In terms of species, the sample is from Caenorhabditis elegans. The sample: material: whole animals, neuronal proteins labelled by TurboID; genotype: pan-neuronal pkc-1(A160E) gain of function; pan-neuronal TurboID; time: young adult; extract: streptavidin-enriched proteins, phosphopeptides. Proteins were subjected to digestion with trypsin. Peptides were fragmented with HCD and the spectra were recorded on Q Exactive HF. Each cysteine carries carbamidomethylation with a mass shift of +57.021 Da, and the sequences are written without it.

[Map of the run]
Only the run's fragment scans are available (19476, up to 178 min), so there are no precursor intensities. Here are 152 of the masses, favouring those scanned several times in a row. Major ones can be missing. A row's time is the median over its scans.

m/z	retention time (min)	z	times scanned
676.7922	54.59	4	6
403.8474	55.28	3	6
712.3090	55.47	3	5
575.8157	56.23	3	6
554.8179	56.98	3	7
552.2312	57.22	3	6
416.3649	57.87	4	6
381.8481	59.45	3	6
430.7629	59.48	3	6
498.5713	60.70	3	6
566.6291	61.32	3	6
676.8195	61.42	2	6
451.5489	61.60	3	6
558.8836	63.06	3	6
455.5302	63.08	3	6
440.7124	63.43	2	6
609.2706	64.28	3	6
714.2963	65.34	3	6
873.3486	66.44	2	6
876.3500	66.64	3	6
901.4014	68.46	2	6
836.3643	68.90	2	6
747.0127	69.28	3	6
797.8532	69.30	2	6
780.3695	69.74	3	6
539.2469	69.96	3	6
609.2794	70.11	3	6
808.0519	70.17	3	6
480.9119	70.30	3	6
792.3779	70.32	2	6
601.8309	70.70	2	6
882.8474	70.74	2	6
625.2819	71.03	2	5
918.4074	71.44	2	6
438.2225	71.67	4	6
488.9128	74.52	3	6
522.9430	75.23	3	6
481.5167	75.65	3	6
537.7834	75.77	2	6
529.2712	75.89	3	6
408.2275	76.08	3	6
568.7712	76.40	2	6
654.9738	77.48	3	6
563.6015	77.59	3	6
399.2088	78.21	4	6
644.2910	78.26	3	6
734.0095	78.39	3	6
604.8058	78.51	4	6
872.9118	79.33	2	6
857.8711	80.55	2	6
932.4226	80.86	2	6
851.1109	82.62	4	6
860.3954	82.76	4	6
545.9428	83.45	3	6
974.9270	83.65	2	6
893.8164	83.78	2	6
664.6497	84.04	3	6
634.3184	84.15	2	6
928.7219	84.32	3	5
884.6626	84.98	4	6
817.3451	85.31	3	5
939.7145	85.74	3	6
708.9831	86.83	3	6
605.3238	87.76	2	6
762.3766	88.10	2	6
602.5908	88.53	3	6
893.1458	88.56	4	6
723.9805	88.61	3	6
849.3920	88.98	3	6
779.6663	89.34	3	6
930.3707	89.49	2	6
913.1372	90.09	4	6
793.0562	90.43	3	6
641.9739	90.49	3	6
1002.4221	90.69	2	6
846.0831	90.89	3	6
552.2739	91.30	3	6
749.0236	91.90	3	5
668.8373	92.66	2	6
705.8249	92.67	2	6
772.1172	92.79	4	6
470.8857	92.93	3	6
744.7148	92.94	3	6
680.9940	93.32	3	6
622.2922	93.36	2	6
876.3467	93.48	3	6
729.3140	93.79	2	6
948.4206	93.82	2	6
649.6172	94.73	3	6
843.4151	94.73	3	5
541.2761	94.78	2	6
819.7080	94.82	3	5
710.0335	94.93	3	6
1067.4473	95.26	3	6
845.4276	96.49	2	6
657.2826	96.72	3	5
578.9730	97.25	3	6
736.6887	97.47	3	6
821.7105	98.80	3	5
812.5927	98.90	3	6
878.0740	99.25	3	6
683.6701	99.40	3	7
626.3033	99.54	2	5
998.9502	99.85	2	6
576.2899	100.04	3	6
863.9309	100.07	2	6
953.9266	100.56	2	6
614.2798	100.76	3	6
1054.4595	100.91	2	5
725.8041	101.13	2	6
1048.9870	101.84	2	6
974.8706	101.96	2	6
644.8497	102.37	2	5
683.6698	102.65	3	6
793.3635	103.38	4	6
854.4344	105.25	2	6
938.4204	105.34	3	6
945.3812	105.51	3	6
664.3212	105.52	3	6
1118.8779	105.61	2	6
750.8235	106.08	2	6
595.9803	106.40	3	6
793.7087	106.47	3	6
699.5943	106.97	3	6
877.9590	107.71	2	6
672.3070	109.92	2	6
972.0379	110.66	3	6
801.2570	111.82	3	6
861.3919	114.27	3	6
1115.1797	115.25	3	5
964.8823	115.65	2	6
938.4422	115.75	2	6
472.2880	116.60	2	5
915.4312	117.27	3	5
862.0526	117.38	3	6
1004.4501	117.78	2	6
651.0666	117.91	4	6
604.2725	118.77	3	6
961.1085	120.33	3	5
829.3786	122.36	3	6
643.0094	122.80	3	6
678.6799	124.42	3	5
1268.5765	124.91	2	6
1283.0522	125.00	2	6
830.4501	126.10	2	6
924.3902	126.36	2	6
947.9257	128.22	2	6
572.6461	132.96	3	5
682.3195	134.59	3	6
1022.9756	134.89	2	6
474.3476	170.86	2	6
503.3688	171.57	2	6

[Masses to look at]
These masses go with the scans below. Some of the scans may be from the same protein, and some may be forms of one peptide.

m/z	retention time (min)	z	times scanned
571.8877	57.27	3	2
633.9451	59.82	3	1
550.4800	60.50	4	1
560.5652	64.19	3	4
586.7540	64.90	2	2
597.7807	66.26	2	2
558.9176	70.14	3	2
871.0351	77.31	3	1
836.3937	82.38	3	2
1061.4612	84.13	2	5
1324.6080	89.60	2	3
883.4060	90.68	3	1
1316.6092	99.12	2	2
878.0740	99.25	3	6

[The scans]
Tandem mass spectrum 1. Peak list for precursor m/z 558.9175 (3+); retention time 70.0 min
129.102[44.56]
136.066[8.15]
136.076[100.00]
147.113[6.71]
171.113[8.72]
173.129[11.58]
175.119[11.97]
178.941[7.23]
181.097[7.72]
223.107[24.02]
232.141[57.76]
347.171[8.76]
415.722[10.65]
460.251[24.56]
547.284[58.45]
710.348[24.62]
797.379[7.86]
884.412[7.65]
Match: AKS[Phospho]PEPTSSYSLDGR, probability 90%; or AKSPEPT[Phospho]SSYSLDGR, probability 5%
The doubt is over which residue is modified.
Protein: Uncharacterized protein (CELE_E01G6.2, Q19022)
Assignments (best match):
y1	175.119
y2	232.141
y3	347.171
y4	460.251
y5	547.284
y6	710.348
y7	797.379
y8	884.412
Y immonium	136.076

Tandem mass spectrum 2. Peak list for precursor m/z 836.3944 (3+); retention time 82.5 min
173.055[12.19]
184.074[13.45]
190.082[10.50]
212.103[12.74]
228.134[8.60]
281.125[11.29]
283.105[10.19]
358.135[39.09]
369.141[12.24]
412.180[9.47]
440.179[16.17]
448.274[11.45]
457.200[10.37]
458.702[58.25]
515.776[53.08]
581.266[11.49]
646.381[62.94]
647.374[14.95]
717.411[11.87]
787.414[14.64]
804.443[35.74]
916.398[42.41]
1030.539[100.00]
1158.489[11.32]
Match: DGQGVAASVQSVS[Phospho]PNPESAPTTTVK, probability 65%; or DGQGVAASVQS[Phospho]VSPNPESAPTTTVK, probability 10%; or DGQGVAAS[Phospho]VQSVSPNPESAPTTTVK, probability 10%
The doubt is over which residue is modified.
Protein: SGS domain-containing protein (CELE_D1054.3, Q18949)
Assignments (best match):
y4	448.274
y6	646.381
y7	717.411
y8	804.443
y10	1030.539
y10^2	515.776
b2	173.055
b4	358.135
b5	457.200
y8-NH3	787.414
b3-H2O	283.105
b5-NH3	440.179
b7-H2O	581.266
int. PN	212.103
int. VQ	228.134

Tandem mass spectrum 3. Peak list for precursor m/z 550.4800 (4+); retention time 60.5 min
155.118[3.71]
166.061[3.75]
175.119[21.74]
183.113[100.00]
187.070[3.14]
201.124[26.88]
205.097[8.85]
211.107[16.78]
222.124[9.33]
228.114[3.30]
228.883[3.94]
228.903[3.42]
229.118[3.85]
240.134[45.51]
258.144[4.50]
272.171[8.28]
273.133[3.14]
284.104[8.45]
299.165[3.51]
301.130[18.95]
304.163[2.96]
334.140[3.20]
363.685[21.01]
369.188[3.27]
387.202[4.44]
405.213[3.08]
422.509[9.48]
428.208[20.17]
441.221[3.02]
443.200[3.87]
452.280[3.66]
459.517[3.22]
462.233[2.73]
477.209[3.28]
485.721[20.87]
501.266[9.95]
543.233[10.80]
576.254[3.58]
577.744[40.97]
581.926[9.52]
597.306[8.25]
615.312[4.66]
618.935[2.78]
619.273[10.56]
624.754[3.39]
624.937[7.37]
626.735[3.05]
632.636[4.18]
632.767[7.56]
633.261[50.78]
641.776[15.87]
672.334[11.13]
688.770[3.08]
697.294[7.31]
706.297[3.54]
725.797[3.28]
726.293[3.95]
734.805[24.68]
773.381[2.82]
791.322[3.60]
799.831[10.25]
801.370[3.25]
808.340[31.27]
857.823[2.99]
Match: EVEKFGEQS[Phospho]DDEERHER, probability 99%
Protein: Disorganized muscle protein 1 (dim-1, Q18066)
Assignments:
y1	175.119
y2	304.163
y3	441.221
y4^2	299.165
y5^2	363.685
y6^2	428.208
y7^2	485.721
y8^2	543.233
y9^2	626.735
b2	229.118
y7-NH3^2	477.209
y9-H3PO4^2	577.744
y10-H3PO4^2	641.776
y11-H3PO4^2	706.297
y12-H3PO4^2	734.805
y13-H3PO4^2	808.340
b2-H2O	211.107
b5-H2O	615.312
b6-H2O	672.334
b7-H2O	801.370
a2	201.124
int. GE	187.070
int. FG	205.097
int. EK-H2O	240.134
int. EK	258.144
int. FGE	334.140
int. EKF-H2O	387.202
int. EKF	405.213
int. EKFG	462.233

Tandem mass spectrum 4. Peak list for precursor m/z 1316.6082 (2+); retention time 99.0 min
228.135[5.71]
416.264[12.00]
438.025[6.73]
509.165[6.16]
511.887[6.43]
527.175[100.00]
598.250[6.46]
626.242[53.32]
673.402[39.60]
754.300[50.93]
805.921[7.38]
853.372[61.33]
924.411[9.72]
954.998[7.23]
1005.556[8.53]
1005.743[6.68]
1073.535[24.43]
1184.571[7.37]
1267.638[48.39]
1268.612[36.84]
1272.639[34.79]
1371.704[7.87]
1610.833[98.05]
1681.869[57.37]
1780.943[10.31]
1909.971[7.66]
Match: [Acetyl]-S[Phospho]DAGGDVQVAPAAVAQGPMDKEGALR, probability 90%
Protein: Small ribosomal subunit protein eS12 (rps-12, P49196)
Assignments:
y4	416.264
y6	673.402
y10	1073.535
y12	1272.639
y13	1371.704
y16	1610.833
y16^2	805.921
y17	1681.869
y18	1780.943
y19^2	954.998
y11-NH3	1184.571
b6-H3PO4	527.175
b7-H3PO4	626.242
b8-H3PO4	754.300
b9-H3PO4	853.372
b10-H3PO4	924.411
int. VQ	228.135

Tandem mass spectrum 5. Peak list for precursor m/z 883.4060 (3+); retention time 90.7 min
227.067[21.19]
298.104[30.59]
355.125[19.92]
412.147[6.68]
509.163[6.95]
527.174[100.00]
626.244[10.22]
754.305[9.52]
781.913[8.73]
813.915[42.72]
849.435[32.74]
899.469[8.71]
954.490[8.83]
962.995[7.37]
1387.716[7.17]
Against scan 4, the neutral mass is about 15.99 Da heavier. Moved by the same mass, divided by the ion's charge: scan 4's y13 to 1387.716, y16^2 to 813.915, y19^2 to 962.995.
Match: [Acetyl]-S[Phospho]DAGGDVQVAPAAVAQGPM[Oxidation]DKEGALR, probability 90%
Protein: Small ribosomal subunit protein eS12 (rps-12, P49196)
Assignments:
y13	1387.716
y16^2	813.915
y17^2	849.435
y19^2	962.995
y16-CH4SO^2	781.913
y19-NH3^2	954.490
b2-H3PO4	227.067
b3-H3PO4	298.104
b4-H3PO4	355.125
b5-H3PO4	412.147
b6-H3PO4	527.174
b7-H3PO4	626.244
b8-H3PO4	754.305

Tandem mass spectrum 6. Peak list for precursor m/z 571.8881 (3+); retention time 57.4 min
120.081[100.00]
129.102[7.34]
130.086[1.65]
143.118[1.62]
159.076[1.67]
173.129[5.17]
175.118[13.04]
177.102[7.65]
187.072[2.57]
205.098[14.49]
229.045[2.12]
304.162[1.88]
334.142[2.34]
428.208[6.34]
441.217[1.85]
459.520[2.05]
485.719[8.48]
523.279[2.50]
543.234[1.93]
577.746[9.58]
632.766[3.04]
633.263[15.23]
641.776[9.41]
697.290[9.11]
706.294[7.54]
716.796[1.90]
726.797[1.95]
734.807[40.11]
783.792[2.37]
Against scan 3, the neutral mass is about 485.25 Da lighter. The peaks in common include that scan's y1, y2, y3, y6^2, y7^2 and y8^2.
Match: FGEQS[Phospho]DDEERHER, probability 99%
Protein: Disorganized muscle protein 1 (dim-1, Q18066)
Assignments:
y1	175.118
y2	304.162
y3	441.217
y6^2	428.208
y7^2	485.719
y8^2	543.234
y12^2	783.792
b2	205.098
b3	334.142
y9-H3PO4^2	577.746
y10-H3PO4^2	641.776
y11-H3PO4^2	706.294
y12-H3PO4^2	734.807
a2	177.102
int. GE-CO	159.076
int. GE	187.072
F immonium	120.081

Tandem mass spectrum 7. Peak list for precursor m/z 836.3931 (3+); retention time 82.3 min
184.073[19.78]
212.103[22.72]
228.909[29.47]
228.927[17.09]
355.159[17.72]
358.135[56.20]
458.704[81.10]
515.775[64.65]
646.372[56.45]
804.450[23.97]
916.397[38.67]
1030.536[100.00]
Match: DGQGVAASVQSVS[Phospho]PNPESAPTTTVK, probability 40%; or DGQGVAASVQS[Phospho]VSPNPESAPTTTVK, probability 10%; or DGQGVAAS[Phospho]VQSVSPNPESAPTTTVK, probability 10%
The doubt is over which residue is modified.
Protein: SGS domain-containing protein (CELE_D1054.3, Q18949), if the peptide is right
Assignments (best match):
y6	646.372
y8	804.450
y10	1030.536
y10^2	515.775
b4	358.135
int. PN	212.103

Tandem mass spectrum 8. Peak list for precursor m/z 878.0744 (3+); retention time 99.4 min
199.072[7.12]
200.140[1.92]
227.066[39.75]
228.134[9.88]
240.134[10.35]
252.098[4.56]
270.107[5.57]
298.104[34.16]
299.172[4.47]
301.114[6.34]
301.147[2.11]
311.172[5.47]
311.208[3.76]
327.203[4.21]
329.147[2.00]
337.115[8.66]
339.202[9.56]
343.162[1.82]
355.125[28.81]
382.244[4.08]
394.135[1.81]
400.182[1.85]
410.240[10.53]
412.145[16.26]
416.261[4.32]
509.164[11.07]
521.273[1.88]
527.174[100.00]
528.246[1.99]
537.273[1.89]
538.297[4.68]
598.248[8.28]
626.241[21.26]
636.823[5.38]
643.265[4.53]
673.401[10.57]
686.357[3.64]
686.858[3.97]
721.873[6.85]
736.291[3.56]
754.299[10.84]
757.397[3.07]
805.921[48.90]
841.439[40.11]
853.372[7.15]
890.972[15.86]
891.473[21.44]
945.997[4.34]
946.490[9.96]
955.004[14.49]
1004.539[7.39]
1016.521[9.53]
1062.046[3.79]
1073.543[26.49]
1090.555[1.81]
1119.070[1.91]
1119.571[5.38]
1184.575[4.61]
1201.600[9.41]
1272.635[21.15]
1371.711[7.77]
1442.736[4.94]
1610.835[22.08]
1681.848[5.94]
Same neutral mass as scan 4, in a different charge state and at about the same time. Recurring here: scan 4's y4, y6, y10, y12, y13, y16, y16^2 and y19^2.
Match: [Acetyl]-S[Phospho]DAGGDVQVAPAAVAQGPMDKEGALR, probability 99%
Protein: Small ribosomal subunit protein eS12 (rps-12, P49196)
Assignments:
y4	416.261
y6	673.401
y9	1016.521
y10	1073.543
y10^2	537.273
y11	1201.600
y12	1272.635
y12^2	636.823
y13	1371.711
y13^2	686.357
y14	1442.736
y14^2	721.873
y15^2	757.397
y16	1610.835
y16^2	805.921
y17^2	841.439
y18^2	890.972
y19^2	955.004
y20^2	1004.539
y21^2	1062.046
y22^2	1090.555
y23^2	1119.070
y11-NH3	1184.575
y19-H2O^2	945.997
y19-NH3^2	946.490
b2-H3PO4	227.066
b3-H3PO4	298.104
b4-H3PO4	355.125
b5-H3PO4	412.145
b6-H3PO4	527.174
b7-H3PO4	626.241
b8-H3PO4	754.299
b9-H3PO4	853.372
int. VQ-CO	200.140
int. VQ	228.134
int. APA	240.134
int. QVA	299.172
int. DAGG	301.114
int. APAA	311.172
int. VQV	327.203
int. GGDV	329.147
int. VAPA	339.202
int. DVQ	343.162
int. GDVQ	400.182
int. PAAVA	410.240
int. PAAVAQ	538.297
y13^2 13C	686.858
y18^2 13C	891.473

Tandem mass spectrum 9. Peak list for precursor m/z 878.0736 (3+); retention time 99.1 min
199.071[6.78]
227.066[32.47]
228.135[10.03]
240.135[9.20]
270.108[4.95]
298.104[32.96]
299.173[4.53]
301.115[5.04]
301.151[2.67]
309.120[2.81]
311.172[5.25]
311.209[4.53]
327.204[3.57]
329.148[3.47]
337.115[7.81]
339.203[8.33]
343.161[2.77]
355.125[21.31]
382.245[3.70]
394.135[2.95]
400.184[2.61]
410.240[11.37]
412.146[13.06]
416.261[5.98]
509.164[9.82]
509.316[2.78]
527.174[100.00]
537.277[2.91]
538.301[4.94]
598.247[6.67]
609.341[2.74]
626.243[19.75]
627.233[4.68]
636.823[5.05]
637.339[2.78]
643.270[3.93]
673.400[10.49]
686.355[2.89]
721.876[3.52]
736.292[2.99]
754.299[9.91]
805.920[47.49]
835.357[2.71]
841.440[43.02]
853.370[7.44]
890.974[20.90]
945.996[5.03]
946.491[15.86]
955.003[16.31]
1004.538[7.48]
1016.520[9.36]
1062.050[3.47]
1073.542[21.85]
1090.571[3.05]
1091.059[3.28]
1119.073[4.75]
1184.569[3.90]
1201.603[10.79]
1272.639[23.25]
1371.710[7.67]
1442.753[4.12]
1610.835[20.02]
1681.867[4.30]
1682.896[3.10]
The same precursor as scan 8 and at about the same time. Shared peaks include that scan's y16^2, y17^2, y18^2, y19^2, y20^2, y21^2, y22^2 and y23^2.
Match: [Acetyl]-S[Phospho]DAGGDVQVAPAAVAQGPMDKEGALR, probability 99%
Protein: Small ribosomal subunit protein eS12 (rps-12, P49196)
Assignments:
y4	416.261
y6	673.400
y9	1016.520
y10	1073.542
y10^2	537.277
y11	1201.603
y12	1272.639
y12^2	636.823
y13	1371.710
y13^2	686.355
y14	1442.753
y14^2	721.876
y16	1610.835
y16^2	805.920
y17	1681.867
y17^2	841.440
y18^2	890.974
y19^2	955.003
y20^2	1004.538
y21^2	1062.050
y22^2	1090.571
y23^2	1119.073
y11-NH3	1184.569
y19-H2O^2	945.996
y19-NH3^2	946.491
b2-H3PO4	227.066
b3-H3PO4	298.104
b4-H3PO4	355.125
b5-H3PO4	412.146
b6-H3PO4	527.174
b7-H3PO4	626.243
b8-H3PO4	754.299
b9-H3PO4	853.370
int. VQ	228.135
int. APA	240.135
int. QVA	299.173
int. DAGG	301.115
int. APAA	311.172
int. VQV	327.204
int. GGDV	329.148
int. VAPA	339.203
int. DVQ	343.161
int. GDVQ	400.184
int. PAAVA	410.240
int. PAAVAQ	538.301

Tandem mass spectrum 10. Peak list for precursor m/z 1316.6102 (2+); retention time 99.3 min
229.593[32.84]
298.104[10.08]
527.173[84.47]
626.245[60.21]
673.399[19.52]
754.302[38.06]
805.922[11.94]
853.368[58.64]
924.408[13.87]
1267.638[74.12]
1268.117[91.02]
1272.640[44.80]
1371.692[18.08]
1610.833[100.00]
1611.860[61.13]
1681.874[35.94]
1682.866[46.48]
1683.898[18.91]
Same precursor as scan 4 and at about the same time. Shared peaks include that scan's y6, y12, y16, y16^2 and y17.
Match: [Acetyl]-S[Phospho]DAGGDVQVAPAAVAQGPMDKEGALR, probability 90%
Protein: Small ribosomal subunit protein eS12 (rps-12, P49196)
Assignments:
y6	673.399
y12	1272.640
y16	1610.833
y16^2	805.922
y17	1681.874
b3-H3PO4	298.104
b6-H3PO4	527.173
b7-H3PO4	626.245
b8-H3PO4	754.302
b9-H3PO4	853.368
b10-H3PO4	924.408
y17 13C	1682.866

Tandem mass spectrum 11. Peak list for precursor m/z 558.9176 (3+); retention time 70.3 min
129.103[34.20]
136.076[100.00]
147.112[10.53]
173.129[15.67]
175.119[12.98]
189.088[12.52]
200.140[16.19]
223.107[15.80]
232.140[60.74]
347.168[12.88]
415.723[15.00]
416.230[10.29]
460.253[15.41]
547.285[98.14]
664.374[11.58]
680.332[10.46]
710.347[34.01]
Same precursor as scan 1 and at about the same time. Recurring here: that scan's y1, y2, y3, y4, y5 and y6.
Match: AKS[Phospho]PEPTSSYSLDGR, probability 55%; or AKSPEPTS[Phospho]SYSLDGR, probability 20%; or AKSPEPT[Phospho]SSYSLDGR, probability 15%; or AKSPEPTSS[Phospho]YSLDGR, probability 10%
The doubt is over which residue is modified.
Protein: Uncharacterized protein (CELE_E01G6.2, Q19022)
Assignments (best match):
y1	175.119
y2	232.140
y3	347.168
y4	460.253
y5	547.285
y6	710.347
b2	200.140
int. TS	189.088
Y immonium	136.076

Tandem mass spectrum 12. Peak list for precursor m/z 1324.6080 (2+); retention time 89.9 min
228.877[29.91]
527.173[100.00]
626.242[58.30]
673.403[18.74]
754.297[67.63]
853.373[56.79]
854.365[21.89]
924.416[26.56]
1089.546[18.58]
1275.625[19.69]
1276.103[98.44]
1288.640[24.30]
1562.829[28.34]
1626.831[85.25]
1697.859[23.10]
Against scan 10, the neutral mass is about 16.00 Da heavier. The peaks in common include that scan's y6. Moved by the same mass: that scan's y12 to 1288.640, y16 to 1626.831, y17 to 1697.859.
Match: [Acetyl]-S[Phospho]DAGGDVQVAPAAVAQGPM[Oxidation]DKEGALR, probability 90%
Protein: Small ribosomal subunit protein eS12 (rps-12, P49196)
Assignments:
y6	673.403
y10	1089.546
y12	1288.640
y16	1626.831
y17	1697.859
y16-CH4SO	1562.829
b6-H3PO4	527.173
b7-H3PO4	626.242
b8-H3PO4	754.297
b9-H3PO4	853.373
b10-H3PO4	924.416
p-H3PO4^2	1275.625

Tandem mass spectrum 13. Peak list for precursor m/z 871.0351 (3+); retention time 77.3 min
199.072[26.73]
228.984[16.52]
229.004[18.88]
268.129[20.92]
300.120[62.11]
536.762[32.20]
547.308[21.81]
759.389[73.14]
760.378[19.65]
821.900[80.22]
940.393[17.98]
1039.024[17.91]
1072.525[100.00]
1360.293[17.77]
Match: DTTPSTAADNDVS[Phospho]PSPSEPDTDAIK, probability 15%; or DT[Phospho]TPSTAADNDVSPSPSEPDTDAIK, probability 15%; or DTT[Phospho]PSTAADNDVSPSPSEPDTDAIK, probability 15%; or DTTPSTAADNDVSPS[Phospho]PSEPDTDAIK, probability 10%
The doubt is over which residue is modified.
Protein: RRM domain-containing protein (etr-1, A0A0K3AUP0), if the peptide is right
Assignments (best match):
y5	547.308
y7	759.389
y10	1072.525
y10^2	536.762
b2-H2O	199.072
b3-H2O	300.120

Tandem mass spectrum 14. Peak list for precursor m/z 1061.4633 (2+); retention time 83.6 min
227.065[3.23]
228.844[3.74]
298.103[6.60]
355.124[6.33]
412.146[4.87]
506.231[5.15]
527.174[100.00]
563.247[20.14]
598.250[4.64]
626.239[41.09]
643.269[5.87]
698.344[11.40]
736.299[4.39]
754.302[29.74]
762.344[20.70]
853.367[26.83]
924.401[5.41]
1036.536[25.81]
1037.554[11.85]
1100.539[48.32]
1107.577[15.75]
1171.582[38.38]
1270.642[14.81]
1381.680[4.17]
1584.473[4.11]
Compared with scan 12, this peptide measures about 526.29 Da lighter. Moved by the same mass: scan 12's y10 to 563.247 (y5 here), y12 to 762.344 (y7 here), y16 to 1100.539 (y11 here), y17 to 1171.582 (y12 here).
Match: [Acetyl]-S[Phospho]DAGGDVQVAPAAVAQGPM[Oxidation]DK, probability 99%
Protein: Small ribosomal subunit protein eS12 (rps-12, P49196)
Assignments:
y4	506.231
y5	563.247
y7	762.344
y11	1100.539
y12	1171.582
y13	1270.642
y7-CH4SO	698.344
y11-CH4SO	1036.536
y12-CH4SO	1107.577
y14-NH3	1381.680
b2-H3PO4	227.065
b3-H3PO4	298.103
b4-H3PO4	355.124
b5-H3PO4	412.146
b6-H3PO4	527.174
b7-H3PO4	626.239
b8-H3PO4	754.302
b9-H3PO4	853.367
b10-H3PO4	924.401

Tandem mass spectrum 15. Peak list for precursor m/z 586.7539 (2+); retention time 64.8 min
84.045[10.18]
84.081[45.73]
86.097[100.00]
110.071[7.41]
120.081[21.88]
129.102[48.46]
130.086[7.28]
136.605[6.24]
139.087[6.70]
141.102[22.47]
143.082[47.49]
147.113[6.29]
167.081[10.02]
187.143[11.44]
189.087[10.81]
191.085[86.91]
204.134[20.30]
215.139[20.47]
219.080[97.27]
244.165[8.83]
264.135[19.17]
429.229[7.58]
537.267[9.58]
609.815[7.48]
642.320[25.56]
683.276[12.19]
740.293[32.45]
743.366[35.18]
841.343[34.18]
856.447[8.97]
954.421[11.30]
Match: SMITGSGAGS[Phospho]PK, probability 80%; or SMITGS[Phospho]GAGSPK, probability 20%
The doubt is over which residue is modified.
Protein: RRM domain-containing protein (etr-1, A0A0K3AUP0)
Assignments (best match):
y1	147.113
y2	244.165
y7	683.276
y8	740.293
y9	841.343
y10	954.421
b2	219.080
y1-H2O	129.102
y1-NH3	130.086
y8-H3PO4	642.320
y9-H3PO4	743.366
y10-H3PO4	856.447
a2	191.085
int. IT-CO	187.143
int. IT	215.139
K-NH3 immonium	84.081
L/I immonium	86.097

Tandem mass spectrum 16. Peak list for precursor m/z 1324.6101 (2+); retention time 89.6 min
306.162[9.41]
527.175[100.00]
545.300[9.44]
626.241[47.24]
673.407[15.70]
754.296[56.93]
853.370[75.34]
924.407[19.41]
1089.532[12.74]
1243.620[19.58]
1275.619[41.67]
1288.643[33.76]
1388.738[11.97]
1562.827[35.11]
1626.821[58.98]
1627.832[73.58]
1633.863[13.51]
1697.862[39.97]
The same precursor as scan 12 and at about the same time. Shared peaks include that scan's y6, y10, y12, y16 and y17.
Match: [Acetyl]-S[Phospho]DAGGDVQVAPAAVAQGPM[Oxidation]DKEGALR, probability 90%
Protein: Small ribosomal subunit protein eS12 (rps-12, P49196)
Assignments:
y5	545.300
y6	673.407
y10	1089.532
y12	1288.643
y16	1626.821
y17	1697.862
y16-CH4SO	1562.827
y17-CH4SO	1633.863
b6-H3PO4	527.175
b7-H3PO4	626.241
b8-H3PO4	754.296
b9-H3PO4	853.370
b10-H3PO4	924.407
p-H3PO4^2	1275.619
y16 13C	1627.832

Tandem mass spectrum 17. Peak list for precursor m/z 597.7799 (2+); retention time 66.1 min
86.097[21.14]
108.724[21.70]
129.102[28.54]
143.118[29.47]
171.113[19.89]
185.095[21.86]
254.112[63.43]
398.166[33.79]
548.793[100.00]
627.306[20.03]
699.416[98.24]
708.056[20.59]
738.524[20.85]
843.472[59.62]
Match: S[Phospho]PSGSPGGTIVR, probability 35%; or SPS[Phospho]GSPGGTIVR, probability 20%
The doubt is over which residue is modified.
Protein: Germinal center kinase 1 (gck-1, H2L099), if the peptide is right
Assignments (best match):
y7	699.416
y9	843.472
b3-H3PO4	254.112
b5-H3PO4	398.166
p-H3PO4^2	548.793
L/I immonium	86.097

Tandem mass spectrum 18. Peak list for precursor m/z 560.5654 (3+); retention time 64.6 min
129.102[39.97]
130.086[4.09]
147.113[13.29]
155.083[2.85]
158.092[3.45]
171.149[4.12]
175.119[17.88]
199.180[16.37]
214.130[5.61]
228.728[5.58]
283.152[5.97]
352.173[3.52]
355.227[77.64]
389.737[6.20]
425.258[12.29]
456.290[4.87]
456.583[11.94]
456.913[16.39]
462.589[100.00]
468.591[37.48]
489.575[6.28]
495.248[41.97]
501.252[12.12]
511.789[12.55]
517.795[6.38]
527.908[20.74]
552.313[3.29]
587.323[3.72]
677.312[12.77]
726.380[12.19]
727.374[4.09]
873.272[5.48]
Match: unassigned

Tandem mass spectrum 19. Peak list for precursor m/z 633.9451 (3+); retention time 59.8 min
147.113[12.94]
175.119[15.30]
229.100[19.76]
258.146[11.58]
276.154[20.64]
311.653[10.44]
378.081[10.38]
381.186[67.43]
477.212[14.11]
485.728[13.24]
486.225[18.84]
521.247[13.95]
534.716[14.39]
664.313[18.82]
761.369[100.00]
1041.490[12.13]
Match: KKLS[Phospho]EGDDDAPSSVDEK, probability 90%
Protein: ING family member lsy-13 (lsy-13, A3QMD7)
Assignments:
y1	147.113
y2	276.154
y6	664.313
y7	761.369
y7^2	381.186
b9^2	534.716
y2-H2O	258.146
b9-H3PO4^2	485.728
b10-H3PO4	1041.490
b10-H3PO4^2	521.247

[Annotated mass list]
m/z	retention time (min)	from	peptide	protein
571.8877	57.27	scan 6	FGEQS[Phospho]DDEERHER	dim-1
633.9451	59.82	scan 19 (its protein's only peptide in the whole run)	KKLS[Phospho]EGDDDAPSSVDEK	lsy-13 (rests on one peptide)
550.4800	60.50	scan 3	EVEKFGEQS[Phospho]DDEERHER	dim-1
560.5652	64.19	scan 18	unassigned	-
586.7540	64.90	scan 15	SMITGSGAGS[Phospho]PK (site uncertain)	etr-1
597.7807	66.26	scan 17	S[Phospho]PSGSPGGTIVR (only a guess)	gck-1, if the peptide is right
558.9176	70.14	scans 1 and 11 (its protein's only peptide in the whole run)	AKS[Phospho]PEPTSSYSLDGR (site uncertain)	Uncharacterized protein (Q19022) (rests on one peptide)
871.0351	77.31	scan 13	DTTPSTAADNDVS[Phospho]PSPSEPDTDAIK (only a guess)	etr-1, if the peptide is right
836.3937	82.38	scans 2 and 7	DGQGVAASVQSVS[Phospho]PNPESAPTTTVK (site uncertain)	SGS domain-containing protein (Q18949)
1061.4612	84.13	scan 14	[Acetyl]-S[Phospho]DAGGDVQVAPAAVAQGPM[Oxidation]DK	rps-12
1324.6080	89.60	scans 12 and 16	[Acetyl]-S[Phospho]DAGGDVQVAPAAVAQGPM[Oxidation]DKEGALR	rps-12
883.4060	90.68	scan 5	[Acetyl]-S[Phospho]DAGGDVQVAPAAVAQGPM[Oxidation]DKEGALR	rps-12
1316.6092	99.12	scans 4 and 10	[Acetyl]-S[Phospho]DAGGDVQVAPAAVAQGPMDKEGALR	rps-12
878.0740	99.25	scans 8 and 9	[Acetyl]-S[Phospho]DAGGDVQVAPAAVAQGPMDKEGALR	rps-12

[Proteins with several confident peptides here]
- Scans 3 and 6: 2 peptides of Disorganized muscle protein 1 (dim-1, Q18066). These scans cover residues 167-183 of its 640 residues.
- Scans 4, 5, 8, 9, 10, 12, 14 and 16: 2 peptides of Small ribosomal subunit protein eS12 (rps-12, P49196). These scans cover residues 2-27 of its 140 residues.